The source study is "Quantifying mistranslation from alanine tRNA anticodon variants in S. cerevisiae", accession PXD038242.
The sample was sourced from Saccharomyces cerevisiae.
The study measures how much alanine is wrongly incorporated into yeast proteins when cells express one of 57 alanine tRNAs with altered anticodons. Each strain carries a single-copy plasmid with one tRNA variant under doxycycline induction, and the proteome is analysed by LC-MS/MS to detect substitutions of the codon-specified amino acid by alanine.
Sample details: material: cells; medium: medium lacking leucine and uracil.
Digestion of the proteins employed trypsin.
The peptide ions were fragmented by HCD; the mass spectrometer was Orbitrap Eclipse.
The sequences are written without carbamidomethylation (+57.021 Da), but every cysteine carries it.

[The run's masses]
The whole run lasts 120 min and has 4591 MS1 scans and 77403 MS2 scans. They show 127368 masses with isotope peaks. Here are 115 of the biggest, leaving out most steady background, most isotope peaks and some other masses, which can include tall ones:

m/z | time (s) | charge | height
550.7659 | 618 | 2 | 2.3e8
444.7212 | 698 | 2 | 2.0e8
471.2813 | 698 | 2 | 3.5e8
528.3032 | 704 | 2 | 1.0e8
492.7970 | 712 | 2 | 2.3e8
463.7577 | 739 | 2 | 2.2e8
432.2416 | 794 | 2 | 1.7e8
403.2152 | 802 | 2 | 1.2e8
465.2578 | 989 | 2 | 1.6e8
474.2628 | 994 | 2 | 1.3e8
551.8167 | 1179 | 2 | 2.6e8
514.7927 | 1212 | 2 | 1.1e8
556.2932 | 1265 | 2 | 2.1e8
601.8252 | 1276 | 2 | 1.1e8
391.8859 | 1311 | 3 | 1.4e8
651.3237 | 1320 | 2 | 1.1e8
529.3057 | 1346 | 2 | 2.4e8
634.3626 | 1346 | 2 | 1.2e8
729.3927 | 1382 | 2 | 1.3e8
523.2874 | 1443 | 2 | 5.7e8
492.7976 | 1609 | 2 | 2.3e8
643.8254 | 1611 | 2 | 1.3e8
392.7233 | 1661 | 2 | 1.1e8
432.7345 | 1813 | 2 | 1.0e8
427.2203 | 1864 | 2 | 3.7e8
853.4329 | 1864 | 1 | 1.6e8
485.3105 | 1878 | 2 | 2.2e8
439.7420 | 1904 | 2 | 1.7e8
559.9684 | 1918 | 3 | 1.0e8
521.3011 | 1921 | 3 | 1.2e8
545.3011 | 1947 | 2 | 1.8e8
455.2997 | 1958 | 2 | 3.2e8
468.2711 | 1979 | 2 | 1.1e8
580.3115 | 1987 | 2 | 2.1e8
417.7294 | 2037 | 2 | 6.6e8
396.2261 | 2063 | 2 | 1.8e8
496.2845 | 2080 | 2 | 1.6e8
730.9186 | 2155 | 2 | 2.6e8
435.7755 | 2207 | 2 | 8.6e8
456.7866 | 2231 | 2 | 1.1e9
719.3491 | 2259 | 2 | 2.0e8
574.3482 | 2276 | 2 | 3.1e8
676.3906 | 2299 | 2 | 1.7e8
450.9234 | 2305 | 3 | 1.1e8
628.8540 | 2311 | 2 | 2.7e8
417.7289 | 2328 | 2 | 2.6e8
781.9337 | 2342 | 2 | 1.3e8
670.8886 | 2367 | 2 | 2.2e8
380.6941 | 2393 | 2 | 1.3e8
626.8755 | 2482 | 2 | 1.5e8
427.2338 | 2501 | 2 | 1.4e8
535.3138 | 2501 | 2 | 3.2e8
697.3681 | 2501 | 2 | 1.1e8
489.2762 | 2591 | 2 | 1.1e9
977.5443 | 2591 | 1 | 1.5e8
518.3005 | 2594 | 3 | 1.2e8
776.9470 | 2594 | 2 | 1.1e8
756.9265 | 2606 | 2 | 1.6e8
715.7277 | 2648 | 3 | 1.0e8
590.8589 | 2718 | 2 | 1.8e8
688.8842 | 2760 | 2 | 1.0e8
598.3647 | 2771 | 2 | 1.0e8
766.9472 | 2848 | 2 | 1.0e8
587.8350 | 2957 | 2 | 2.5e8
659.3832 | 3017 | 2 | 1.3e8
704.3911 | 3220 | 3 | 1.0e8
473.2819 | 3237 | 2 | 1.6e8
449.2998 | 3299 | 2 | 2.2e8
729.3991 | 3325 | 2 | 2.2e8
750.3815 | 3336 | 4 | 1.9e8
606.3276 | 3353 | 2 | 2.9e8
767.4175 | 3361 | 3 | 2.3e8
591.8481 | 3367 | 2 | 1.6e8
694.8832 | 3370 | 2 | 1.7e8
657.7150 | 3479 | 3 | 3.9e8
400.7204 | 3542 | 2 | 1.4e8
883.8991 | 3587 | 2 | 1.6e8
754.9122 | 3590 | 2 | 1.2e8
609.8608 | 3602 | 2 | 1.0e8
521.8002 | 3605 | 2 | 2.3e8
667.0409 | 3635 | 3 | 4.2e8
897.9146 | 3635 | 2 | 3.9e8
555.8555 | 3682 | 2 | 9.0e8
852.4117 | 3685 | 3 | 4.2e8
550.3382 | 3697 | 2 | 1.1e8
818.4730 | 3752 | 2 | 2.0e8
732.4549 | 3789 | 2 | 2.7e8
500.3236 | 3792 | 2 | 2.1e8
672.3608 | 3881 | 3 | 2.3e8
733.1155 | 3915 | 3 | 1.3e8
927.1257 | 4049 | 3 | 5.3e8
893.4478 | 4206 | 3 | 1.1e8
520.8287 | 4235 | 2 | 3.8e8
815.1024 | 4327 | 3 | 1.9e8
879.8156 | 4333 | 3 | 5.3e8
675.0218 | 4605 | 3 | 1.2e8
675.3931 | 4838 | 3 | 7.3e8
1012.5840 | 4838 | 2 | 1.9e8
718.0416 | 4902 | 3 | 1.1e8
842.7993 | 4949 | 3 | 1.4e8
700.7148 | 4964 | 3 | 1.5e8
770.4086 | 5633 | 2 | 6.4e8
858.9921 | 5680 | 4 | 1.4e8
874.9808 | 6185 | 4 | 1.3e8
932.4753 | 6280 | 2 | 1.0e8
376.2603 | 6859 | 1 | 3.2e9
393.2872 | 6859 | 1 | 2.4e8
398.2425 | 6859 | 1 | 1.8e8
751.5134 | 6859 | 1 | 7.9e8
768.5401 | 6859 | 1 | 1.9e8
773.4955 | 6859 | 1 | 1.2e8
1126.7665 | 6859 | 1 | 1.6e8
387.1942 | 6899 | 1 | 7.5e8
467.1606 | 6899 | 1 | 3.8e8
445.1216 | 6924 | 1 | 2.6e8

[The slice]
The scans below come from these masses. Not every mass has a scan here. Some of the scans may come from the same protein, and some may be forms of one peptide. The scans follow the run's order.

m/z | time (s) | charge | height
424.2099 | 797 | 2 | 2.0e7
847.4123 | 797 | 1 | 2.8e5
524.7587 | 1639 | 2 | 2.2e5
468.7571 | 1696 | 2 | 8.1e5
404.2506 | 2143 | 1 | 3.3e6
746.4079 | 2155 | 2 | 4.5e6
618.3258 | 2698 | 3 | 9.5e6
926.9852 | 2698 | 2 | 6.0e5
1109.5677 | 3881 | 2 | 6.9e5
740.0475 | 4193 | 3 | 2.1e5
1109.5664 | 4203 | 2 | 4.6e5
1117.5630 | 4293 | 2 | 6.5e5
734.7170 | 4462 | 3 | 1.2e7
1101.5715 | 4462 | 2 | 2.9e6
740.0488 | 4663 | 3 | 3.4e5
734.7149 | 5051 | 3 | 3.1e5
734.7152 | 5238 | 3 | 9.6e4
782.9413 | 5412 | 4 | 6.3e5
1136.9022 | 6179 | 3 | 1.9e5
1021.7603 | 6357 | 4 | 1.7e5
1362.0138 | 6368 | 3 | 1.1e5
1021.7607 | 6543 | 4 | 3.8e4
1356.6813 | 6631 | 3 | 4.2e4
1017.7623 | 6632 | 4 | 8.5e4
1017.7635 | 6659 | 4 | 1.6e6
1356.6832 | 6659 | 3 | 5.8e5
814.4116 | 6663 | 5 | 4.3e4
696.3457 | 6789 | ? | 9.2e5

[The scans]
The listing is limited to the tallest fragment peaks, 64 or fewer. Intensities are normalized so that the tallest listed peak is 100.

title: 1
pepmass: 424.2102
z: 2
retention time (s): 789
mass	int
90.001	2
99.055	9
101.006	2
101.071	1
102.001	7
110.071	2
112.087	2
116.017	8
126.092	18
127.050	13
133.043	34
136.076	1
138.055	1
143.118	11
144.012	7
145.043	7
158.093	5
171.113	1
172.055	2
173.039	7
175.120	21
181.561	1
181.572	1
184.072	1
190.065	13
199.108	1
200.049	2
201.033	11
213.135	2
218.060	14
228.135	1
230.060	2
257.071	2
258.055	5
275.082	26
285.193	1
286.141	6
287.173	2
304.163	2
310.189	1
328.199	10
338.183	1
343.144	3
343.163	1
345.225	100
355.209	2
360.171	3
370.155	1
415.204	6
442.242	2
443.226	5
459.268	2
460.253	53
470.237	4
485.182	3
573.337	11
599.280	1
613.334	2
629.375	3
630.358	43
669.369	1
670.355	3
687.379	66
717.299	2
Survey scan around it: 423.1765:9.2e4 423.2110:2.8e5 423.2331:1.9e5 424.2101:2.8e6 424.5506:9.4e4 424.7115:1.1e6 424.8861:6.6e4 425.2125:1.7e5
Assignments: 345.225 is y2, 687.379 is y6, 460.253 is y3, 630.358 is y5, 133.043 is a1, 275.082 is b3, 175.120 is y1, 126.092 is imm(K(ac)-17), 218.060 is b2, 190.065 is a2, 573.337 is y4, 143.118 is imm(K(ac)), 328.199 is y2-17, 415.204 is p-18^2+, 286.141 is internal DK[Acetyl], 443.226 is y3-17, 158.093 is y1-17, 485.182 is b5-18, 670.355 is y6-17, 613.334 is y5-17, 257.071 is b3-18, 287.173 is y4^2+, 442.242 is y3-18, 200.049 is b2-18, 112.087 is imm(R-17), 171.113 is internal GI, 343.163 is internal GGID, 228.135 is internal GGI, 669.369 is y6-18, 370.155 is b4-18
Ranked matches:
  CGGIDK[Acetyl]R, probability 99%
Source protein: Elongation factor 1-alpha (TEF1, P02994)

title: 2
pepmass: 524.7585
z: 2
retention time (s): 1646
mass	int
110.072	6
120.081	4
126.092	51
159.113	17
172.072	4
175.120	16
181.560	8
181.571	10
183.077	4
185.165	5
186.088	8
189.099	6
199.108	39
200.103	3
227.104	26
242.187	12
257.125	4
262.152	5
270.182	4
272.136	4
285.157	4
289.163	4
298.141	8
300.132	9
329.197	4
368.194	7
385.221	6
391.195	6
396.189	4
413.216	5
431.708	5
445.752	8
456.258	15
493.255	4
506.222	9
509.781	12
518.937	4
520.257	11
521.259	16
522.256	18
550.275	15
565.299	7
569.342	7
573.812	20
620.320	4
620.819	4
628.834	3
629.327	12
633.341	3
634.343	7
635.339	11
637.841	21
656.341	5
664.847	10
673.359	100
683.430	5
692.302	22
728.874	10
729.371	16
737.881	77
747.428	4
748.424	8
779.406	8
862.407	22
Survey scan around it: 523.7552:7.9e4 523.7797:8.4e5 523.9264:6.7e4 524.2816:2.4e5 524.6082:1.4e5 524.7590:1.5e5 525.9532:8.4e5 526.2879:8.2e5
Assignments: 126.092 is imm(K(ac)-17), 862.407 is y6, 692.302 is y5, 159.113 is a2, 175.120 is y1, 506.222 is y4, 391.195 is y3, 262.152 is y2, 431.708 is y6^2+
Ranked matches:
  SVK[Acetyl]WDESR, probability 90%
Source protein: Elongation factor 1-alpha (TEF1, P02994)

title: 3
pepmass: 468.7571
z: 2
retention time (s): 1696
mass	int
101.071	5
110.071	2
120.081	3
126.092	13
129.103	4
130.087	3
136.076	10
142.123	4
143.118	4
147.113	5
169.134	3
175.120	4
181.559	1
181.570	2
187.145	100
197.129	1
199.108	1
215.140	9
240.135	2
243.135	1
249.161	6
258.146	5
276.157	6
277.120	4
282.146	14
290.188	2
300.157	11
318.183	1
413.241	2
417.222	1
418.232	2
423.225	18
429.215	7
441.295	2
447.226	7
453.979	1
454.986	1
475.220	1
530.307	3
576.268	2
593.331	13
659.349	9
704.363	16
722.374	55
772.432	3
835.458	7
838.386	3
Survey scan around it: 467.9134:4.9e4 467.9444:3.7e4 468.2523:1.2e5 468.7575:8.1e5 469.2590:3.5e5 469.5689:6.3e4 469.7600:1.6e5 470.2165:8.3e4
Assignments: 187.145 is a2, 722.374 is y5, 423.225 is y3, 704.363 is y5-18, 282.146 is internal EK[Acetyl]-18, 126.092 is imm(K(ac)-17), 593.331 is y4, 300.157 is internal EK[Acetyl], 215.140 is b2, 429.215 is internal EK[Acetyl]F-18, 835.458 is y6, 447.226 is internal EK[Acetyl]F, 276.157 is y2, 147.113 is y1, 258.146 is y2-18, 143.118 is imm(K(ac)), 277.120 is internal FE, 129.103 is y1-18, 130.087 is y1-17, 120.081 is imm(F), 413.241 is internal IEK[Acetyl], 290.188 is internal K[Acetyl]F-28, 576.268 is internal EK[Acetyl]FE, 418.232 is y6^2+, 318.183 is internal K[Acetyl]F, 197.129 is b2-18, 243.135 is internal IE
Ranked matches:
  TIEK[Acetyl]FEK, probability 99%
Source protein: Elongation factor 1-alpha (TEF1, P02994)
Probable second peptide in the scan: YLELQNR/2 at m/z 468.25, with 175.120 is y1, 417.222 is y3, 530.307 is y4, 659.349 is y5, 772.432 is y6

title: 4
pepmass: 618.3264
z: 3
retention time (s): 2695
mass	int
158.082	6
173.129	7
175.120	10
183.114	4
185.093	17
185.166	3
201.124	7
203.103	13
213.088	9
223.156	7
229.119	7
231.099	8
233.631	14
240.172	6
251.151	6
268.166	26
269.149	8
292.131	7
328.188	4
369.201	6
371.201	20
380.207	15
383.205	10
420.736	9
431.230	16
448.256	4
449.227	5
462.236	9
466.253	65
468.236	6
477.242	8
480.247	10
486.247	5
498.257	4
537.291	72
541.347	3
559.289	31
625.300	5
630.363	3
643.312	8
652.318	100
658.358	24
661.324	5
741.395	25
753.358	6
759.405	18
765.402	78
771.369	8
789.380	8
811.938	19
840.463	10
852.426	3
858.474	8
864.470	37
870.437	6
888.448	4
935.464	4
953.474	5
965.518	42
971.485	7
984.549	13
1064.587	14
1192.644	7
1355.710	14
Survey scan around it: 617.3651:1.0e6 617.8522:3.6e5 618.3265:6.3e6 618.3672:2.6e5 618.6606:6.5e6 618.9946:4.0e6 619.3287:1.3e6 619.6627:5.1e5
Assignments: 652.318 is y6, 765.402 is y7, 537.291 is y5, 466.253 is y4, 965.518 is y9, 864.470 is y8, 559.289 is internal PK[Acetyl]YQ, 268.166 is internal PK[Acetyl], 658.358 is internal PK[Acetyl]YQV, 811.938 is y14^2+, 759.405 is internal PK[Acetyl]YQVT, 431.230 is internal PK[Acetyl]Y, 1064.587 is y10, 233.631 is y4^2+, 1355.710 is y12, 203.103 is a2, 480.247 is b4-18, 383.205 is y7^2+, 175.120 is y1, 213.088 is b2-18, 462.236 is internal K[Acetyl]YQ, 771.369 is b6-18, 789.380 is b6, 231.099 is b2, 643.312 is b5-18, 269.149 is y5^2+, 292.131 is internal YQ, 1192.644 is y11, 971.485 is b8-18, 173.129 is internal VT-28, 229.119 is internal ID, 201.124 is internal VT, 870.437 is b7-18, 240.172 is internal PK[Acetyl]-28, 369.201 is y3, 486.247 is b8-18^2+, 449.227 is y4-17, 661.324 is b5, 328.188 is internal VID, 888.448 is b7, 183.114 is internal VT-18, 498.257 is b4
Ranked matches:
  ETPK[Acetyl]YQVTVIDAPGHR, probability 99%
Source protein: Elongation factor 1-alpha (TEF1, P02994)

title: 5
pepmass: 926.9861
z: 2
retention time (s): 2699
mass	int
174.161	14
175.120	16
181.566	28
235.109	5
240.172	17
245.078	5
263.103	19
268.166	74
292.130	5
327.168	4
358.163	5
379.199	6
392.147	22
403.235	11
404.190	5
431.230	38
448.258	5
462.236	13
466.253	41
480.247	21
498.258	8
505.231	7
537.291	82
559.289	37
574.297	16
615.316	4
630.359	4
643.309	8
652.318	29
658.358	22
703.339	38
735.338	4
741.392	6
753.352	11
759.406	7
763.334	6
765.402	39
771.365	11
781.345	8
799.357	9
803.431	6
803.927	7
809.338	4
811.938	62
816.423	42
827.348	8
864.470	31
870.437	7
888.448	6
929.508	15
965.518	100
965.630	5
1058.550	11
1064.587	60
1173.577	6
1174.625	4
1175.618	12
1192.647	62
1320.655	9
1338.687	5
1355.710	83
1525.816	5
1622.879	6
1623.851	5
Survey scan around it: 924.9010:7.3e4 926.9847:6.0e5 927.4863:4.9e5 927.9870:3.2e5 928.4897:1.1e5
Same neutral mass as scan 4, at another charge and at about the same time. The peaks in common include scan 4's y6, y7, y8, y9, y10, y11, y12 and y14^2+.
Assignments: 965.518 is y9, 1355.710 is y12, 537.291 is y5, 268.166 is internal PK[Acetyl], 811.938 is y14^2+, 1192.647 is y11, 1064.587 is y10, 466.253 is y4, 765.402 is y7, 431.230 is internal PK[Acetyl]Y, 559.289 is internal PK[Acetyl]YQ, 864.470 is y8, 652.318 is y6, 658.358 is internal PK[Acetyl]YQV, 480.247 is b4-18, 240.172 is internal PK[Acetyl]-28, 175.120 is y1, 462.236 is internal K[Acetyl]YQ, 1175.618 is y11-17, 771.365 is b6-18, 643.309 is b5-18, 498.258 is b4, 803.927 is y14-17^2+ M+1, 759.406 is internal PK[Acetyl]YQVT, 870.437 is b7-18, 888.448 is b7, 1622.879 is y14, 803.431 is y14-17^2+, 292.130 is internal YQ, 1338.687 is y12-17, 1525.816 is y13, 1174.625 is y11-18
Ranked matches:
  ETPK[Acetyl]YQVTVIDAPGHR, probability 99%
Source protein: Elongation factor 1-alpha (TEF1, P02994)

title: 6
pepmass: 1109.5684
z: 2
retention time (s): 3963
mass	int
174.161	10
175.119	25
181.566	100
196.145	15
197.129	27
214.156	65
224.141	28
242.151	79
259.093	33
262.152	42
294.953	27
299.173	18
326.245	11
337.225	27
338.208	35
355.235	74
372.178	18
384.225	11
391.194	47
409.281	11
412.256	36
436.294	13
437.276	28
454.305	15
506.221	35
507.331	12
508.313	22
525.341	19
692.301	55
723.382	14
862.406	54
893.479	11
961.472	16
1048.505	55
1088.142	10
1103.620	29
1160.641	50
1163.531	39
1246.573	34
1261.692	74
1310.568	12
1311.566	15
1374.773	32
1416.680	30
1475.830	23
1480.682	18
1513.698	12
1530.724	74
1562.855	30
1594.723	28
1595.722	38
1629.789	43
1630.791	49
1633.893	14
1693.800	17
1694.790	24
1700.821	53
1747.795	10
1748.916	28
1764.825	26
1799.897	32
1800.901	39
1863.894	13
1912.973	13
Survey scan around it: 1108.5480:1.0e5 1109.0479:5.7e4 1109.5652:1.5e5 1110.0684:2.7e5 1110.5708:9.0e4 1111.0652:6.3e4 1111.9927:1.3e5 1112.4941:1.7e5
Compared with scan 2, this peptide measures about 1169.62 Da heavier. Shared peaks include that scan's y1, y2, y3, y4, y5 and y6.
Assignments: 242.151 is b2, 355.235 is b3, 1530.724 is y12-64, 214.156 is a2, 1048.505 is y8, 692.301 is y5, 862.406 is y6, 1700.821 is y14-64, 1630.791 is y13-64 M+1, 391.194 is y3, 1629.789 is y13-64, 262.152 is y2, 1163.531 is y9, 1800.901 is y15-64 M+1, 1595.722 is y12 M+1, 506.221 is y4, 338.208 is b3-17, 1246.573 is y10-64, 1799.897 is y15-64, 1416.680 is y11-64, 437.276 is b4-17, 1594.723 is y12, 224.141 is b2-18, 337.225 is b3-18, 1764.825 is y14, 175.119 is y1, 1694.790 is y13 M+1, 508.313 is b5-17, 525.341 is b5, 1480.682 is y11, 1693.800 is y13, 961.472 is y7, 1311.566 is y10 M+1, 454.305 is b4, 436.294 is b4-18, 1863.894 is y15, 1912.973 is y16-64, 1310.568 is y10, 507.331 is b5-18, 326.245 is internal LIV, 384.225 is internal VNK[Acetyl], 1747.795 is y14-17
Ranked matches:
  QLIVAVNK[Acetyl]M[Oxidation]DSVK[Acetyl]WDESR, probability 90%
Source protein: Elongation factor 1-alpha (TEF1, P02994)

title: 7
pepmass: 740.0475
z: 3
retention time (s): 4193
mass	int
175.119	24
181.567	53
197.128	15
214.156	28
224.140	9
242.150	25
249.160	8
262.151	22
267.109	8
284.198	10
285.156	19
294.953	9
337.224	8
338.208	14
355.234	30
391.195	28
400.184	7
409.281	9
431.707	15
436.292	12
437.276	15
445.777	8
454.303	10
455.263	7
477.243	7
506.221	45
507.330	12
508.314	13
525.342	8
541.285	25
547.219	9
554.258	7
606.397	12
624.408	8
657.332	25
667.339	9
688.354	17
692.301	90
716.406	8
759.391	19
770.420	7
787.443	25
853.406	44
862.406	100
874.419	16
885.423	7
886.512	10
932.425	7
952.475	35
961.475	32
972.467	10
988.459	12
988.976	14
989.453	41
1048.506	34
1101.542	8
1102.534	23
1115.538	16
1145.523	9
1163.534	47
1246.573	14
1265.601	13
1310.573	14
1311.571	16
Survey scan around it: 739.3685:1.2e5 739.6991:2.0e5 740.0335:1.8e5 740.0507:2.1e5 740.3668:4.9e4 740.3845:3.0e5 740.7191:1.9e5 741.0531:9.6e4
Same neutral mass as scan 6, in a different charge state, but 4 min later. Shared peaks include scan 6's y3, y4, y5, y6, y7, y8, y9 and y10.
Assignments: 862.406 is y6, 692.301 is y5, 1163.534 is y9, 506.221 is y4, 1048.506 is y8, 961.475 is y7, 355.234 is b3, 214.156 is a2, 391.195 is y3, 242.150 is b2, 175.119 is y1, 262.151 is y2, 285.156 is internal NK[Acetyl], 1311.571 is y10 M+1, 437.276 is b4-17, 431.707 is y6^2+, 1246.573 is y10-64, 338.208 is b3-17, 1310.573 is y10, 508.314 is b5-17, 436.292 is b4-18, 606.397 is b6-18, 507.330 is b5-18, 284.198 is internal IVA, 454.303 is b4, 547.219 is internal NK[Acetyl]M[Oxidation]D, 224.140 is b2-18, 1145.523 is y9-18, 445.777 is b8-18^2+, 337.224 is b3-18, 624.408 is b6, 525.342 is b5, 455.263 is internal AVNK[Acetyl]
Ranked matches:
  QLIVAVNK[Acetyl]M[Oxidation]DSVK[Acetyl]WDESR, probability 90%
Source protein: Elongation factor 1-alpha (TEF1, P02994)

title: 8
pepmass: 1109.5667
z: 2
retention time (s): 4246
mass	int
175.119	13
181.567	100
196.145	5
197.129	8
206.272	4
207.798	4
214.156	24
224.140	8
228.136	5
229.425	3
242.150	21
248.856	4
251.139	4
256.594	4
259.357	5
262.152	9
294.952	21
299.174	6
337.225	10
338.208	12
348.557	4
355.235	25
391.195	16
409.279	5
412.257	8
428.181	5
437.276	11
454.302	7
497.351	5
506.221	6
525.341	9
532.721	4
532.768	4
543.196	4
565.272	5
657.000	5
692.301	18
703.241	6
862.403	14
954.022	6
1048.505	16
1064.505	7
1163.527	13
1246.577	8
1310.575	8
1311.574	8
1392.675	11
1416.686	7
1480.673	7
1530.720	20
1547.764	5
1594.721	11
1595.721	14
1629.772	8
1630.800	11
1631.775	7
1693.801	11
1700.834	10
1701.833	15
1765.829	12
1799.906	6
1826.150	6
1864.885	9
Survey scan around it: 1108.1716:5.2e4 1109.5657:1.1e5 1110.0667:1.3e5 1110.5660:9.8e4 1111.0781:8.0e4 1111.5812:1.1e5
Same neutral mass as scan 7, in a different charge state. Shared peaks include that scan's y2, y3, y4, y5, y6, y8, y9 and y10.
Assignments: 355.235 is b3, 214.156 is a2, 242.150 is b2, 1530.720 is y12-64, 692.301 is y5, 1048.505 is y8, 391.195 is y3, 1701.833 is y14-64 M+1, 1595.721 is y12 M+1, 862.403 is y6, 1163.527 is y9, 175.119 is y1, 338.208 is b3-17, 1693.801 is y13, 1594.721 is y12, 437.276 is b4-17, 1700.834 is y14-64, 337.225 is b3-18, 262.152 is y2, 525.341 is b5, 1246.577 is y10-64, 1311.574 is y10 M+1, 1310.575 is y10, 224.140 is b2-18, 454.302 is b4, 1416.686 is y11-64, 1480.673 is y11, 506.221 is y4, 1799.906 is y15-64
Ranked matches:
  QLIVAVNK[Acetyl]M[Oxidation]DSVK[Acetyl]WDESR, probability 90%
Source protein: Elongation factor 1-alpha (TEF1, P02994)

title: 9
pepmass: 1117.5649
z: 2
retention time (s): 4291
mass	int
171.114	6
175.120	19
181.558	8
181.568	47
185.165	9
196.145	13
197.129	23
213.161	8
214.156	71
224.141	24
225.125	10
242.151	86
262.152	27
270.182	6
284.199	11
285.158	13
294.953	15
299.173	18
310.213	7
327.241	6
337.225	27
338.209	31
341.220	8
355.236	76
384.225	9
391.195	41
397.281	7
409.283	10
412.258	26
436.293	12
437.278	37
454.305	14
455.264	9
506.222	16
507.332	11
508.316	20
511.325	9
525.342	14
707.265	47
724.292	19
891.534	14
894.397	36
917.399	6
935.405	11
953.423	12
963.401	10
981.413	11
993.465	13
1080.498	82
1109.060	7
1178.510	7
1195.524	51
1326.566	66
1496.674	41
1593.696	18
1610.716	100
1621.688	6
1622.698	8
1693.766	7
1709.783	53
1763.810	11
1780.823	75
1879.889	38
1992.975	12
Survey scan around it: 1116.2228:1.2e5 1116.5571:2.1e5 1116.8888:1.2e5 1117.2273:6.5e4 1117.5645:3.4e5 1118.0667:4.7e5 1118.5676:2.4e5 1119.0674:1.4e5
Relative to scan 6, this peptide measures about 15.99 Da heavier. Recurring here: that scan's b2, b3, b4, b5, y1, y2, y3 and y4. Moved by the same mass: that scan's y11 to 1496.674, y12 to 1610.716, y13 to 1709.783, y14 to 1780.823, y15 to 1879.889.
Assignments: 1610.716 is y12, 242.151 is b2, 355.236 is b3, 1780.823 is y14, 214.156 is a2, 1709.783 is y13, 1496.674 is y11, 391.195 is y3, 1879.889 is y15, 437.278 is b4-17, 338.209 is b3-17, 262.152 is y2, 337.225 is b3-18, 224.141 is b2-18, 508.316 is b5-17, 175.120 is y1, 1593.696 is y12-17, 506.222 is y4, 454.305 is b4, 525.342 is b5, 285.158 is internal AVN, 1992.975 is y16, 436.293 is b4-18, 1763.810 is y14-17, 284.199 is internal IVA, 507.332 is b5-18, 225.125 is b2-17, 384.225 is internal VAVN, 185.165 is internal IV-28, 213.161 is internal IV, 397.281 is internal LIVA, 1109.060 is p-17^2+, 270.182 is internal VAV, 171.114 is internal VA, 327.241 is a3
Ranked matches:
  QLIVAVNKM[Oxidation]DSVK[Succinyl]WDESR, probability 75%
  QLIVAVNK[Succinyl]M[Oxidation]DSVKWDESR, probability 15%
Localization is not certain.
Source protein: Elongation factor 1-alpha (TEF1, P02994)

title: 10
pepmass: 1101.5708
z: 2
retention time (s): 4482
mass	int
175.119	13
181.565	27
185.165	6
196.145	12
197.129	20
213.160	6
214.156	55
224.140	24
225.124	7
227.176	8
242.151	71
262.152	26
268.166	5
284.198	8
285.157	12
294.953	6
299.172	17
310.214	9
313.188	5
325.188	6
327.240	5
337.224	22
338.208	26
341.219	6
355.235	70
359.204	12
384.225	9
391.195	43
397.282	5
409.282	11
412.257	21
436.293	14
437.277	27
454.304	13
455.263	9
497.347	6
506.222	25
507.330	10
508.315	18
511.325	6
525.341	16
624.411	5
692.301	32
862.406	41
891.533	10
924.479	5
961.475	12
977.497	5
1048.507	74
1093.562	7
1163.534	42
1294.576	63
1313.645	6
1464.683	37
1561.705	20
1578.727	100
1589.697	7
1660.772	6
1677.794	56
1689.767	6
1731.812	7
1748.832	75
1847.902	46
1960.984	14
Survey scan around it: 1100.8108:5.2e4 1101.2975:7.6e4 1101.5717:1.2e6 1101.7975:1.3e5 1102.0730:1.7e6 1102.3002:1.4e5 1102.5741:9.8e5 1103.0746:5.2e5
Against scan 8, this peptide measures about 15.99 Da lighter. The peaks in common include that scan's y1, y2, y3, y4, y5, y6, y8 and y9. Shifted by that mass: scan 8's y10 to 1294.576, y11 to 1464.683, y12 to 1578.727, y13 to 1677.794.
Assignments: 1578.727 is y12, 1748.832 is y14, 1048.507 is y8, 242.151 is b2, 355.235 is b3, 1294.576 is y10, 1677.794 is y13, 214.156 is a2, 1847.902 is y15, 391.195 is y3, 1163.534 is y9, 862.406 is y6, 1464.683 is y11, 692.301 is y5, 437.277 is b4-17, 338.208 is b3-17, 262.152 is y2, 506.222 is y4, 224.140 is b2-18, 337.224 is b3-18, 1561.705 is y12-17, 508.315 is b5-17, 525.341 is b5, 436.293 is b4-18, 1960.984 is y16, 175.119 is y1, 454.304 is b4, 961.475 is y7, 285.157 is internal NK[Acetyl], 507.330 is b5-18, 891.533 is b8-17, 384.225 is internal VNK[Acetyl], 455.263 is internal AVNK[Acetyl], 284.198 is internal IVA, 227.176 is internal LI, 1731.812 is y14-17, 225.124 is b2-17, 213.160 is internal IV, 1660.772 is y13-17, 497.347 is a5, 185.165 is internal IV-28, 327.240 is a3, 397.282 is internal LIVA, 624.411 is b6
Ranked matches:
  QLIVAVNK[Acetyl]MDSVK[Acetyl]WDESR, probability 90%
Source protein: Elongation factor 1-alpha (TEF1, P02994)

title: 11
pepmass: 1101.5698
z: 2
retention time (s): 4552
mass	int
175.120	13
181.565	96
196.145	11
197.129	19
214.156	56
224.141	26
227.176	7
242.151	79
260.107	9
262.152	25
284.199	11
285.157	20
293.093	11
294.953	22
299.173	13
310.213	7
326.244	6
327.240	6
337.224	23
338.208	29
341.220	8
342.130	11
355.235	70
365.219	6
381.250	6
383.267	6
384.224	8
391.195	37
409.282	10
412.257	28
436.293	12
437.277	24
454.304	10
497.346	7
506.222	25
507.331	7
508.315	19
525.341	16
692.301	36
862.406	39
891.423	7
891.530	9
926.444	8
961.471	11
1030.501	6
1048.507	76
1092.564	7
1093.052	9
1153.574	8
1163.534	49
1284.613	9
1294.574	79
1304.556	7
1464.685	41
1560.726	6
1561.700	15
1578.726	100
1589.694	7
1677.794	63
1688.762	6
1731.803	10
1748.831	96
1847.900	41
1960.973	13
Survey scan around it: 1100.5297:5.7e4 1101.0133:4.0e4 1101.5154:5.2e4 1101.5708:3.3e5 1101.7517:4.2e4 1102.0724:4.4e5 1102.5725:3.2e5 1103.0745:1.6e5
The same precursor as scan 10. The peaks in common include that scan's y9, y10, y11, y12, y13, y14, y15 and y16.
Assignments: 1578.726 is y12, 1748.831 is y14, 242.151 is b2, 1294.574 is y10, 1048.507 is y8, 355.235 is b3, 1677.794 is y13, 214.156 is a2, 1163.534 is y9, 1847.900 is y15, 1464.685 is y11, 862.406 is y6, 391.195 is y3, 692.301 is y5, 338.208 is b3-17, 224.141 is b2-18, 262.152 is y2, 506.222 is y4, 437.277 is b4-17, 337.224 is b3-18, 285.157 is internal NK[Acetyl], 508.315 is b5-17, 525.341 is b5, 1561.700 is y12-17, 1960.973 is y16, 175.120 is y1, 436.293 is b4-18, 284.199 is internal IVA, 961.471 is y7, 1731.803 is y14-17, 454.304 is b4, 891.530 is b8-17, 1093.052 is p-17^2+, 384.224 is internal VNK[Acetyl], 497.346 is a5, 507.331 is b5-18, 1092.564 is p-18^2+, 227.176 is internal LI, 327.240 is a3, 1030.501 is y8-18, 326.244 is internal LIV, 1560.726 is y12-18, 383.267 is internal IVAV
Ranked matches:
  QLIVAVNK[Acetyl]MDSVK[Acetyl]WDESR, probability 90%
Source protein: Elongation factor 1-alpha (TEF1, P02994)

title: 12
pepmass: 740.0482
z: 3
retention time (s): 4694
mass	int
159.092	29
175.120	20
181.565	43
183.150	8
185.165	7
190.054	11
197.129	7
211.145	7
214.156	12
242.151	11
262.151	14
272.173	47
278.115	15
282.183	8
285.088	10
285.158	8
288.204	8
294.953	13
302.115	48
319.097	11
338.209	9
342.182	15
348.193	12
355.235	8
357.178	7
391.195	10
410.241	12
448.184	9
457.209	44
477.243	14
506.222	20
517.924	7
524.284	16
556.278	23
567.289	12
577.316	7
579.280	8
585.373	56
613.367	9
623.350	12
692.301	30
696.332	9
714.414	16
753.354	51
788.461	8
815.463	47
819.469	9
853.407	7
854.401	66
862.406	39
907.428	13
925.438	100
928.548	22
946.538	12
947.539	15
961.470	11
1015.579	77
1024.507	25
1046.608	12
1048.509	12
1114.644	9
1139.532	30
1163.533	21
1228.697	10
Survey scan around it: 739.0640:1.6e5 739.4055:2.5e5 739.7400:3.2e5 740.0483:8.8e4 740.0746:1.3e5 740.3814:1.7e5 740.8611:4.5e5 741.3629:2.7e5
The same neutral mass as scan 6, in a different charge state, but 12 min later. The peaks in common include scan 6's y2, y3, y4, y5, y6, y7, y8 and y9.
Assignments: 862.406 is y6, 692.301 is y5, 159.092 is imm(W), 1163.533 is y9, 175.120 is y1, 506.222 is y4, 262.151 is y2, 214.156 is a2, 1048.509 is y8, 961.470 is y7, 242.151 is b2, 391.195 is y3, 338.209 is b3-17, 355.235 is b3
Ranked matches:
  QLIVAVNK[Acetyl]M[Oxidation]DSVK[Acetyl]WDESR, probability 90%
Source protein: Elongation factor 1-alpha (TEF1, P02994)

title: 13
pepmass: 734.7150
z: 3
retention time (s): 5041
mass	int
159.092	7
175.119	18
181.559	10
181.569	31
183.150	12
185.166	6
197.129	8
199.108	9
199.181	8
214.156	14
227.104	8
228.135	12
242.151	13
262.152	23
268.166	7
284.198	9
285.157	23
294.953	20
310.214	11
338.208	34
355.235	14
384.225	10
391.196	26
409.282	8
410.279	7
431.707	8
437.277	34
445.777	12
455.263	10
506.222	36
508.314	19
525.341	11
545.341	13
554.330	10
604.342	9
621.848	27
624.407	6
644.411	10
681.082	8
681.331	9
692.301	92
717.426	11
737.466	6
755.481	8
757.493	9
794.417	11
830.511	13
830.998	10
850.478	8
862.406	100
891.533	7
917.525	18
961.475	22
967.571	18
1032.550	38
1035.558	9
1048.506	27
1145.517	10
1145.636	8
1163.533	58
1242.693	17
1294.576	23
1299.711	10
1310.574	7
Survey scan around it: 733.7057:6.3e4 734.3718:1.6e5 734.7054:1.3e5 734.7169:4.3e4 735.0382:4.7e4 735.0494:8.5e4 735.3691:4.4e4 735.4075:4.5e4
The same neutral mass as scan 11, in a different charge state, but 8 min later. Recurring here: scan 11's y3, y4, y5, y6, y7, y8, y9 and y10.
Assignments: 862.406 is y6, 692.301 is y5, 1163.533 is y9, 506.222 is y4, 437.277 is b4-17, 338.208 is b3-17, 1048.506 is y8, 391.196 is y3, 1294.576 is y10, 262.152 is y2, 285.157 is internal NK[Acetyl], 961.475 is y7, 508.314 is b5-17, 175.119 is y1, 355.235 is b3, 214.156 is a2, 242.151 is b2, 445.777 is b8-18^2+, 525.341 is b5, 384.225 is internal VNK[Acetyl], 455.263 is internal AVNK[Acetyl], 1145.517 is y9-18, 284.198 is internal IVA, 431.707 is y6^2+, 159.092 is imm(W), 891.533 is b8-17, 624.407 is b6
Ranked matches:
  QLIVAVNK[Acetyl]MDSVK[Acetyl]WDESR, probability 90%
Source protein: Elongation factor 1-alpha (TEF1, P02994)

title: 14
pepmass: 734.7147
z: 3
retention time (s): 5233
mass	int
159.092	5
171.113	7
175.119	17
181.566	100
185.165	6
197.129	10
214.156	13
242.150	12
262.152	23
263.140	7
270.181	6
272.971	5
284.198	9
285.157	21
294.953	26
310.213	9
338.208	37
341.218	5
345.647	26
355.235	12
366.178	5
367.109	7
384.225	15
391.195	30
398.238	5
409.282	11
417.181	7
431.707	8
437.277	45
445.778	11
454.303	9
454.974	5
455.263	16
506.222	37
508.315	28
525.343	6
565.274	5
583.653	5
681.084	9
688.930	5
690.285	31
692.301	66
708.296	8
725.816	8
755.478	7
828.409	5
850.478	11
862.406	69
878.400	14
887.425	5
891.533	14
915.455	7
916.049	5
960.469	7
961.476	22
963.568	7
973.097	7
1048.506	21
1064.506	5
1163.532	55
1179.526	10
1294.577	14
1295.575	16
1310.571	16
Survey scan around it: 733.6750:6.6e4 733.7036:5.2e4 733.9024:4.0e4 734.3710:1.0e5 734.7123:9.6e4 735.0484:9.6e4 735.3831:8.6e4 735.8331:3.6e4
The same precursor as scan 13, but 3 min later. Shared peaks include scan 13's y4, y5, y6, y6^2+, y7, y8, y9 and y10.
Assignments: 862.406 is y6, 692.301 is y5, 1163.532 is y9, 437.277 is b4-17, 338.208 is b3-17, 506.222 is y4, 391.195 is y3, 508.315 is b5-17, 262.152 is y2, 961.476 is y7, 1048.506 is y8, 285.157 is internal NK[Acetyl], 175.119 is y1, 455.263 is internal AVNK[Acetyl], 1295.575 is y10 M+1, 384.225 is internal VNK[Acetyl], 891.533 is b8-17, 1294.577 is y10, 214.156 is a2, 242.150 is b2, 355.235 is b3, 445.778 is b8-18^2+, 284.198 is internal IVA, 454.303 is b4, 431.707 is y6^2+, 915.455 is y15-18^2+, 417.181 is internal K[Acetyl]MD, 171.113 is internal VA, 270.181 is internal VK[Acetyl], 525.343 is b5, 159.092 is imm(W)
Ranked matches:
  QLIVAVNK[Acetyl]MDSVK[Acetyl]WDESR, probability 90%
Source protein: Elongation factor 1-alpha (TEF1, P02994)

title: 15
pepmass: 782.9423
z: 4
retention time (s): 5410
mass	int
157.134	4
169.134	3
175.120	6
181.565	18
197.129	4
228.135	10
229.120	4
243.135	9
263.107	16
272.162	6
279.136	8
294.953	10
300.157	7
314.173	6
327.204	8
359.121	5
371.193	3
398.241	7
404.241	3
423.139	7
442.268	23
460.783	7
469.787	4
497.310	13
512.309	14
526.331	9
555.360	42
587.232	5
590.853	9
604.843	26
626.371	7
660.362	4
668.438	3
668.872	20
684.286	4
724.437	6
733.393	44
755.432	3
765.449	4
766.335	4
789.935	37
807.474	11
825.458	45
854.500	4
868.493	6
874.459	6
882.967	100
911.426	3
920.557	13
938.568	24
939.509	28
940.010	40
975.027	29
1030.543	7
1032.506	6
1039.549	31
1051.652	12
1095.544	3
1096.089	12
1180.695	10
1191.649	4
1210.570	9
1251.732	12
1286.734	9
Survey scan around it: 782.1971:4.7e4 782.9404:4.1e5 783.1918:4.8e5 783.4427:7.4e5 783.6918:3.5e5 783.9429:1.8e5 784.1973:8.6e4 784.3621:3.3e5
Assignments: 882.967 is y15^2+, 825.458 is y14^2+, 733.393 is y12^2+, 555.360 is y4, 940.010 is y16^2+ M+1, 789.935 is y13^2+, 1039.549 is y18^2+, 975.027 is y17^2+, 939.509 is y16^2+, 604.843 is y10^2+, 938.568 is b9, 442.268 is internal GK[Acetyl]TL, 668.872 is y11^2+, 920.557 is b9-18, 497.310 is b5, 1096.089 is y19^2+, 1051.652 is b10, 1251.732 is b12, 807.474 is b8-18, 1180.695 is b11, 228.135 is b3, 590.853 is b11^2+, 526.331 is b10^2+, 243.135 is internal LE, 327.204 is b4, 300.157 is internal AID, 398.241 is internal K[Acetyl]GK[Acetyl], 460.783 is b9-18^2+, 626.371 is b12^2+, 1030.543 is y18-18^2+, 724.437 is b7, 874.459 is y15-17^2+, 868.493 is y7, 314.173 is internal LEA, 175.120 is y1, 272.162 is internal K[Acetyl]T, 469.787 is b9^2+, 660.362 is y11-17^2+, 1191.649 is y10-17, 229.120 is internal ID, 404.241 is b8-18^2+, 371.193 is internal IEQ
Ranked matches:
  AGVVK[Acetyl]GK[Acetyl]TLLEAIDAIEQPSRPTDK[Acetyl]PLR, probability 45%
  something else, probability 55%
Source protein: Elongation factor 1-alpha (TEF1, P02994), if the peptide is right

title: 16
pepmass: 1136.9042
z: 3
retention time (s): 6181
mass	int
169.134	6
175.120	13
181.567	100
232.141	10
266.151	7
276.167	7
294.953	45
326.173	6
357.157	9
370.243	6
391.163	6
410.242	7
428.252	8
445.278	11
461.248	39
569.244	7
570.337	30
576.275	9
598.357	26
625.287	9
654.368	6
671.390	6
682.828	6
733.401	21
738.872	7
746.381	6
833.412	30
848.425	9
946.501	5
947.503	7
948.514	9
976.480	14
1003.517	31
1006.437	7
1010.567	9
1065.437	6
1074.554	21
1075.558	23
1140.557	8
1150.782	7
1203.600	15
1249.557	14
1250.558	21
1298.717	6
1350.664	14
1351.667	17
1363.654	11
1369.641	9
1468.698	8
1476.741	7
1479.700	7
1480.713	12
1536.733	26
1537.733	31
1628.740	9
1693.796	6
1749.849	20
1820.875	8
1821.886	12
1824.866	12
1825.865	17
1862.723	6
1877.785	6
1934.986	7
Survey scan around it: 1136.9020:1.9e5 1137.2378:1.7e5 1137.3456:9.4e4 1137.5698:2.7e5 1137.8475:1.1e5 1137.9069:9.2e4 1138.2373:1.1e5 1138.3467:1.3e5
Assignments: 461.248 is y4, 1537.733 is y14 M+1, 1003.517 is y9, 833.412 is y7, 1536.733 is y14, 1075.558 is y10 M+1, 1250.558 is b12 M+1, 1074.554 is y10, 1749.849 is y17, 1351.667 is y12 M+1, 1203.600 is y11, 1249.557 is b12, 1350.664 is y12, 175.120 is y1, 1480.713 is y13 M+1, 1821.886 is y18 M+1, 576.275 is y5, 428.252 is internal GISK[Acetyl], 1820.875 is y18, 1479.700 is y13, 276.167 is y2, 746.381 is y6, 1065.437 is b10, 946.501 is y8
Ranked matches:
  MITGTSQADCAILIIAGGVGEFEAGISK[Acetyl]DGQTR, probability 99%
Source protein: Elongation factor 1-alpha (TEF1, P02994)

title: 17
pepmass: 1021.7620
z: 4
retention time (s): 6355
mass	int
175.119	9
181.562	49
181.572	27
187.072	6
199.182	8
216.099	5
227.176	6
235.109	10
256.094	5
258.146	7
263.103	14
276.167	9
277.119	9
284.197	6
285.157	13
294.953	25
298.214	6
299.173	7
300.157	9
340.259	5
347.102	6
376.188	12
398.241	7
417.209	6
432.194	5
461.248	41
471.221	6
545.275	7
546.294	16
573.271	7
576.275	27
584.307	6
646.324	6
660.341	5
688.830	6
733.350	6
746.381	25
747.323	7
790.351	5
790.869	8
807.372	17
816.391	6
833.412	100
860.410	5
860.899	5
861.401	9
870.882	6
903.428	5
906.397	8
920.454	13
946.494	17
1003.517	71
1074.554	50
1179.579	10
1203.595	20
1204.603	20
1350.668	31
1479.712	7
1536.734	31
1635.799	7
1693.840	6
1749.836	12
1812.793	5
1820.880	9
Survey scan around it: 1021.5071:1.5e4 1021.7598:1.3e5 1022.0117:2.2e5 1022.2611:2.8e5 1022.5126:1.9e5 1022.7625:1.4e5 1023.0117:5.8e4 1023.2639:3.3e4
Compared with scan 16, the neutral mass is about 675.33 Da heavier. Shared peaks include scan 16's y9, y10, y11, y12, y13, y14, y17 and y18.
Assignments: 833.412 is y7, 1003.517 is y9, 1074.554 is y10, 461.248 is y4, 1536.734 is y14, 1350.668 is y12, 576.275 is y5, 746.381 is y6, 1204.603 is y11 M+1, 1203.595 is y11, 946.494 is y8, 807.372 is b6, 546.294 is b4, 263.103 is b2, 920.454 is b7, 285.157 is internal K[Acetyl]N, 1749.836 is y17, 376.188 is b3, 235.109 is a2, 1179.579 is b10, 1820.880 is y18, 277.119 is internal EF, 276.167 is y2, 175.119 is y1, 199.182 is internal IL-28, 790.869 is b14^2+, 906.397 is b16^2+, 1635.799 is y15, 1479.712 is y13, 398.241 is internal IK[Acetyl]N, 299.173 is internal IAGG, 545.275 is internal IK[Acetyl]NM[Oxidation], 258.146 is internal SK[Acetyl], 870.882 is b15^2+, 733.350 is b13^2+, 471.221 is internal K[Acetyl]DGQ, 284.197 is internal IK[Acetyl], 347.102 is internal ADC, 298.214 is internal AIL, 187.072 is internal AD, 816.391 is y7-17, 227.176 is internal IL, 417.209 is y7^2+, 688.830 is b12-18^2+, 660.341 is b5, 903.428 is b7-17, 432.194 is internal K[Acetyl]NM[Oxidation], 790.351 is b6-17, 216.099 is internal SQ, 340.259 is internal ILI
Ranked matches:
  DFIK[Acetyl]NM[Oxidation]ITGTSQADCAILIIAGGVGEFEAGISK[Acetyl]DGQTR, probability 90%
Source protein: Elongation factor 1-alpha (TEF1, P02994)

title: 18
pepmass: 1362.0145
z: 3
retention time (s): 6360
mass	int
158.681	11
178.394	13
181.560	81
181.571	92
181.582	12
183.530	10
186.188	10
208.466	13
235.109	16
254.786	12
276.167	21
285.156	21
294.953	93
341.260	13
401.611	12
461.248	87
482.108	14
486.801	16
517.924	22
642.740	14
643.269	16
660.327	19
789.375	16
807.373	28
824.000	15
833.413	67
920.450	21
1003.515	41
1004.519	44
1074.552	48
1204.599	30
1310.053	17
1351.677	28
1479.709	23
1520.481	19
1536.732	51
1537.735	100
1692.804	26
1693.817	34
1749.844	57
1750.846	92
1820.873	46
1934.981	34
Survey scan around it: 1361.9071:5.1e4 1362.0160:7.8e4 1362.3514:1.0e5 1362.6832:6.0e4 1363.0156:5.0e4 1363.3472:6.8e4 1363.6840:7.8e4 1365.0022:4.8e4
Assignments: 1750.846 is y17 M+1, 461.248 is y4, 833.413 is y7, 1749.844 is y17, 1536.732 is y14, 1074.552 is y10, 1820.873 is y18, 1004.519 is y9 M+1, 1003.515 is y9, 807.373 is b6, 1479.709 is y13, 276.167 is y2, 285.156 is internal AGGV, 920.450 is b7, 235.109 is a2
Ranked matches:
  DFIK[Acetyl]NM[Oxidation]ITGTSQADCAILIIAGGVGEFEAGISK[Acetyl]DGQTR, probability 40%
  something else, probability 60%
Source protein: Elongation factor 1-alpha (TEF1, P02994), if the peptide is right

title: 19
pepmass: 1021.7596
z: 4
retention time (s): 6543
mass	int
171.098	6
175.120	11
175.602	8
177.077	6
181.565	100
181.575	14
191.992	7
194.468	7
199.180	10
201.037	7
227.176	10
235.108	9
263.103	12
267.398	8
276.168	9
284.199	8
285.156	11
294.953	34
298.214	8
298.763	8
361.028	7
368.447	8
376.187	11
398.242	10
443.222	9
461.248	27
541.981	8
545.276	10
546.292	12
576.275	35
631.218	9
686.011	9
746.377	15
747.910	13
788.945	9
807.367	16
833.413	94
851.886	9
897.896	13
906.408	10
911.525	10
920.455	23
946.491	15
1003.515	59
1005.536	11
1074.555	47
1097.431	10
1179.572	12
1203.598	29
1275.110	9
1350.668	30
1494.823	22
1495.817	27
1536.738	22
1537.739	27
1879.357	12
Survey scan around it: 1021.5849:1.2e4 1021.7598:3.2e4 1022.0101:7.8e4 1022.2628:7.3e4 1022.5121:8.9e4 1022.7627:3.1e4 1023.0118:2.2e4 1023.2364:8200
Same precursor as scan 17, but 3 min later. The peaks in common include that scan's y6, y7, y8, y9, y10, y11, y12 and y14.
Assignments: 833.413 is y7, 1003.515 is y9, 1074.555 is y10, 576.275 is y5, 1350.668 is y12, 1203.598 is y11, 461.248 is y4, 1537.739 is y14 M+1, 920.455 is b7, 1536.738 is y14, 807.367 is b6, 946.491 is y8, 746.377 is y6, 897.896 is b16-17^2+, 546.292 is b4, 1179.572 is b10, 263.103 is b2, 175.120 is y1, 285.156 is internal K[Acetyl]N, 376.187 is b3, 906.408 is b16^2+, 227.176 is internal IL, 398.242 is internal IK[Acetyl]N, 545.276 is internal IK[Acetyl]NM[Oxidation], 199.180 is internal IL-28, 235.108 is a2, 276.168 is y2, 298.214 is internal AIL, 284.199 is internal IK[Acetyl]
Ranked matches:
  DFIK[Acetyl]NM[Oxidation]ITGTSQADCAILIIAGGVGEFEAGISK[Acetyl]DGQTR, probability 90%
Source protein: Elongation factor 1-alpha (TEF1, P02994)

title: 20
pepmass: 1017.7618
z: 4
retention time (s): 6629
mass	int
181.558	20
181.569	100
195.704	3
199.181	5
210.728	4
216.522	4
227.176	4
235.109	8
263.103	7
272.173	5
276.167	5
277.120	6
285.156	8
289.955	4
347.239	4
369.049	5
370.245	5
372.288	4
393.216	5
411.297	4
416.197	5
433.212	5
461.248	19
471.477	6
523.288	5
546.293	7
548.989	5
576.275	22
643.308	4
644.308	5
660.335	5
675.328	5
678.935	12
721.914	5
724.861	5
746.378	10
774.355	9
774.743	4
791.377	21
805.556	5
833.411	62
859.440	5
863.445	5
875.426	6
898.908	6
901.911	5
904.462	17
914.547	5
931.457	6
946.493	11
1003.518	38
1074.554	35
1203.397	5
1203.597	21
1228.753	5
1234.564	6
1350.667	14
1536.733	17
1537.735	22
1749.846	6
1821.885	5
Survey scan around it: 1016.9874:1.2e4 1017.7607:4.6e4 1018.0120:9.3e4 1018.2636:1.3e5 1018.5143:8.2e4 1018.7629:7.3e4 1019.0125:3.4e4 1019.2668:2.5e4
Assignments: 833.411 is y7, 1003.518 is y9, 1074.554 is y10, 1537.735 is y14 M+1, 576.275 is y5, 1203.597 is y11, 791.377 is b6, 461.248 is y4, 904.462 is b7, 1536.733 is y14, 1350.667 is y12, 946.493 is y8, 746.378 is y6, 774.355 is b6-17, 235.109 is a2, 285.156 is internal K[Acetyl]N, 263.103 is b2, 546.293 is b4, 1749.846 is y17, 875.426 is y17^2+, 277.120 is internal EF, 199.181 is internal IL-28, 276.167 is y2, 416.197 is internal K[Acetyl]NM, 433.212 is internal VGEF, 660.335 is b5, 227.176 is internal IL, 643.308 is b5-17, 411.297 is internal AILI
Ranked matches:
  DFIK[Acetyl]NMITGTSQADCAILIIAGGVGEFEAGISK[Acetyl]DGQTR, probability 40%
  something else, probability 60%
Source protein: Elongation factor 1-alpha (TEF1, P02994), if the peptide is right

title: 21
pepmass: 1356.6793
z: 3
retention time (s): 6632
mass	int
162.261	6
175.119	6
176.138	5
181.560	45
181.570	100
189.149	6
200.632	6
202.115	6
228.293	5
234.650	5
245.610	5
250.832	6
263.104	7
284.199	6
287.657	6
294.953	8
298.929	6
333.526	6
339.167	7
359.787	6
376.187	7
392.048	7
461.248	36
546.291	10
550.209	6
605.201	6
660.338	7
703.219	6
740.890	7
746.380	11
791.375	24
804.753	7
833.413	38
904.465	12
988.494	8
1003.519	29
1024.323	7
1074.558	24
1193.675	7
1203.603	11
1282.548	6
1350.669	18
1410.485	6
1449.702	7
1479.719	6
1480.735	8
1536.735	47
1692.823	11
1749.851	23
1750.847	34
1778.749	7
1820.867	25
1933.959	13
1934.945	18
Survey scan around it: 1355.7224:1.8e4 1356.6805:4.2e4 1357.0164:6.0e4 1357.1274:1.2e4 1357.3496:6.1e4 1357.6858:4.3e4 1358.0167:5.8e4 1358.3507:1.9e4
Relative to scan 19, this peptide measures about 15.99 Da lighter. Recurring here: that scan's y4, y6, y7, y9, y10, y11, y12 and y14. Shifted by that mass: scan 19's b6 to 791.375, b7 to 904.465.
Assignments: 1536.735 is y14, 833.413 is y7, 461.248 is y4, 1750.847 is y17 M+1, 1003.519 is y9, 1820.867 is y18, 1074.558 is y10, 791.375 is b6, 1749.851 is y17, 1350.669 is y12, 1933.959 is y19, 904.465 is b7, 1692.823 is y16, 746.380 is y6, 1203.603 is y11, 546.291 is b4, 988.494 is b8-17, 1449.702 is b13, 376.187 is b3, 660.338 is b5, 1778.749 is b16-17, 263.104 is b2, 1479.719 is y13, 175.119 is y1, 284.199 is internal IK[Acetyl]
Ranked matches:
  DFIK[Acetyl]NMITGTSQADCAILIIAGGVGEFEAGISK[Acetyl]DGQTR, probability 90%
Source protein: Elongation factor 1-alpha (TEF1, P02994)

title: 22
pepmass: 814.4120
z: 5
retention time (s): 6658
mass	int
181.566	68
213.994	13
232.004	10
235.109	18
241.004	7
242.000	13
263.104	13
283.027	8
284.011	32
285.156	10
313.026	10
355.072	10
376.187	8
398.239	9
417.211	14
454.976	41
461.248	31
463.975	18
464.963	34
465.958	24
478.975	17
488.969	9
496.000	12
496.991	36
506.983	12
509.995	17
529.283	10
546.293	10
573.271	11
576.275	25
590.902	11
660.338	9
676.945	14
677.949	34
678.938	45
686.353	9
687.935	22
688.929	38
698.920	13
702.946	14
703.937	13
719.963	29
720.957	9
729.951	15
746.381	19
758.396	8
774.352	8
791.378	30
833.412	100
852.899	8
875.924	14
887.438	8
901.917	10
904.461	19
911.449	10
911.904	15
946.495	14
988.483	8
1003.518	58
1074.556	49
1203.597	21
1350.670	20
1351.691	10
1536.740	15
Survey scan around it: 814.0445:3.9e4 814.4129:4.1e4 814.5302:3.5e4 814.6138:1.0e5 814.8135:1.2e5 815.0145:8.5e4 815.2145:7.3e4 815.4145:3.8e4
Assignments: 833.412 is y7, 1003.518 is y9, 1074.556 is y10, 461.248 is y4, 791.378 is b6, 576.275 is y5, 1203.597 is y11, 1350.670 is y12, 904.461 is b7, 746.381 is y6, 235.109 is a2, 1536.740 is y14, 417.211 is y7^2+, 946.495 is y8, 263.104 is b2, 546.293 is b4, 285.156 is internal AGGV, 529.283 is internal IK[Acetyl]NM, 660.338 is b5, 398.239 is internal IK[Acetyl]N, 887.438 is b7-17, 988.483 is b8-17, 774.352 is b6-17, 376.187 is b3
Ranked matches:
  DFIK[Acetyl]NMITGTSQADCAILIIAGGVGEFEAGISK[Acetyl]DGQTR, probability 40%
  something else, probability 60%
Source protein: Elongation factor 1-alpha (TEF1, P02994), if the peptide is right

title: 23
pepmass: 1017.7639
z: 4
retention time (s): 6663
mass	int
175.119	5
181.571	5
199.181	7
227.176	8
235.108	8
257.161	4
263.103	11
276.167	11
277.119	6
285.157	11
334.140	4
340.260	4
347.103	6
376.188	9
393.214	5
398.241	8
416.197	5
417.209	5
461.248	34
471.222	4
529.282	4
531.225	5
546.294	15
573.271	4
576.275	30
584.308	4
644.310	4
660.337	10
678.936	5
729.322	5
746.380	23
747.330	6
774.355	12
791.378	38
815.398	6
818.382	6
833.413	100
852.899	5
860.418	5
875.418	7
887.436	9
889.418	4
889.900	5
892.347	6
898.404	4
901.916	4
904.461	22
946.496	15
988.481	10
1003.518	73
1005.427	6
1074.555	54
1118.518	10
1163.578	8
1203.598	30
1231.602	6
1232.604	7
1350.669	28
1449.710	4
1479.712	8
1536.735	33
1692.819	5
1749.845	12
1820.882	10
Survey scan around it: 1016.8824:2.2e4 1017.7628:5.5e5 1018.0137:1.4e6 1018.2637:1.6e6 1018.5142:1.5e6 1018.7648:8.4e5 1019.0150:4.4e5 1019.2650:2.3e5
Same neutral mass as scan 21, at another charge. Shared peaks include that scan's y10, y11, y12, y13, y14, y16, y17 and y18.
Assignments: 833.413 is y7, 1003.518 is y9, 1074.555 is y10, 791.378 is b6, 461.248 is y4, 1536.735 is y14, 1203.598 is y11, 576.275 is y5, 1350.669 is y12, 746.380 is y6, 904.461 is b7, 546.294 is b4, 946.496 is y8, 1749.845 is y17, 774.355 is b6-17, 263.103 is b2, 285.157 is internal K[Acetyl]N, 276.167 is y2, 660.337 is b5, 1820.882 is y18, 988.481 is b8-17, 887.436 is b7-17, 376.188 is b3, 1479.712 is y13, 227.176 is internal IL, 1163.578 is b10, 398.241 is internal IK[Acetyl]N, 235.108 is a2, 199.181 is internal IL-28, 1232.604 is b11-18, 875.418 is y17^2+, 815.398 is y7-18, 277.119 is internal EF, 347.103 is internal ADC, 889.900 is b16-17^2+, 416.197 is internal K[Acetyl]NM, 175.119 is y1, 417.209 is y7^2+, 1692.819 is y16, 471.222 is internal K[Acetyl]DGQ, 529.282 is internal IK[Acetyl]NM, 257.161 is internal K[Acetyl]N-28, 898.404 is b16^2+, 334.140 is internal GEF, 1449.710 is b13, 340.260 is internal ILI
Ranked matches:
  DFIK[Acetyl]NMITGTSQADCAILIIAGGVGEFEAGISK[Acetyl]DGQTR, probability 90%
Source protein: Elongation factor 1-alpha (TEF1, P02994)

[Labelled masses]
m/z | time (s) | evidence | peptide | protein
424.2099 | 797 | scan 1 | CGGIDK[Acetyl]R | TEF1
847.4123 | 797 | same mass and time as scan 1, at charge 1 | CGGIDK[Acetyl]R | TEF1
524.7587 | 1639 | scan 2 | SVK[Acetyl]WDESR | TEF1
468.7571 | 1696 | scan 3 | TIEK[Acetyl]FEK | TEF1
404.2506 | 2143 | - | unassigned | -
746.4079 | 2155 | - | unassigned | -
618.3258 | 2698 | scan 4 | ETPK[Acetyl]YQVTVIDAPGHR | TEF1
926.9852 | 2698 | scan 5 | ETPK[Acetyl]YQVTVIDAPGHR | TEF1
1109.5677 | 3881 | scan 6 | QLIVAVNK[Acetyl]M[Oxidation]DSVK[Acetyl]WDESR | TEF1
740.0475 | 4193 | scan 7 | QLIVAVNK[Acetyl]M[Oxidation]DSVK[Acetyl]WDESR | TEF1
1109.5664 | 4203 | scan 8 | QLIVAVNK[Acetyl]M[Oxidation]DSVK[Acetyl]WDESR | TEF1
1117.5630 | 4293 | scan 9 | QLIVAVNKM[Oxidation]DSVK[Succinyl]WDESR (site uncertain) | TEF1
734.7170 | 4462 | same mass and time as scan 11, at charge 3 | QLIVAVNK[Acetyl]MDSVK[Acetyl]WDESR | TEF1
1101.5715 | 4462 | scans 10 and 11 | QLIVAVNK[Acetyl]MDSVK[Acetyl]WDESR | TEF1
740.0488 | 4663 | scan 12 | QLIVAVNK[Acetyl]M[Oxidation]DSVK[Acetyl]WDESR | TEF1
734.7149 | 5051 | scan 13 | QLIVAVNK[Acetyl]MDSVK[Acetyl]WDESR | TEF1
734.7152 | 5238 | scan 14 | QLIVAVNK[Acetyl]MDSVK[Acetyl]WDESR | TEF1
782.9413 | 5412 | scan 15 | AGVVK[Acetyl]GK[Acetyl]TLLEAIDAIEQPSRPTDK[Acetyl]PLR (only a guess) | TEF1, if the peptide is right
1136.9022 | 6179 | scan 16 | MITGTSQADCAILIIAGGVGEFEAGISK[Acetyl]DGQTR | TEF1
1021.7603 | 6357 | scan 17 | DFIK[Acetyl]NM[Oxidation]ITGTSQADCAILIIAGGVGEFEAGISK[Acetyl]DGQTR | TEF1
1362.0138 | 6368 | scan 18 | DFIK[Acetyl]NM[Oxidation]ITGTSQADCAILIIAGGVGEFEAGISK[Acetyl]DGQTR (only a guess) | TEF1, if the peptide is right
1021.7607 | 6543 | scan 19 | DFIK[Acetyl]NM[Oxidation]ITGTSQADCAILIIAGGVGEFEAGISK[Acetyl]DGQTR | TEF1
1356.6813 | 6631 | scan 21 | DFIK[Acetyl]NMITGTSQADCAILIIAGGVGEFEAGISK[Acetyl]DGQTR | TEF1
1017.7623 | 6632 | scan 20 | DFIK[Acetyl]NMITGTSQADCAILIIAGGVGEFEAGISK[Acetyl]DGQTR (only a guess) | TEF1, if the peptide is right
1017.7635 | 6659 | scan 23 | DFIK[Acetyl]NMITGTSQADCAILIIAGGVGEFEAGISK[Acetyl]DGQTR | TEF1
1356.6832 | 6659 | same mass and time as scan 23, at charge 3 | DFIK[Acetyl]NMITGTSQADCAILIIAGGVGEFEAGISK[Acetyl]DGQTR | TEF1
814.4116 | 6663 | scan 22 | DFIK[Acetyl]NMITGTSQADCAILIIAGGVGEFEAGISK[Acetyl]DGQTR (only a guess) | TEF1, if the peptide is right
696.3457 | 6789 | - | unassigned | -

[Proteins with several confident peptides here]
- Scans 1, 2, 3, 4, 5, 6, 7, 8, 9, 10, 11, 12, 13, 14, 16, 17, 19, 21 and 23: 7 peptides of Elongation factor 1-alpha (TEF1, P02994). These scans cover residues 31-44, 81-134 and 147-164 of its 458 residues. Scans 15, 18, 20 and 22 may belong here too.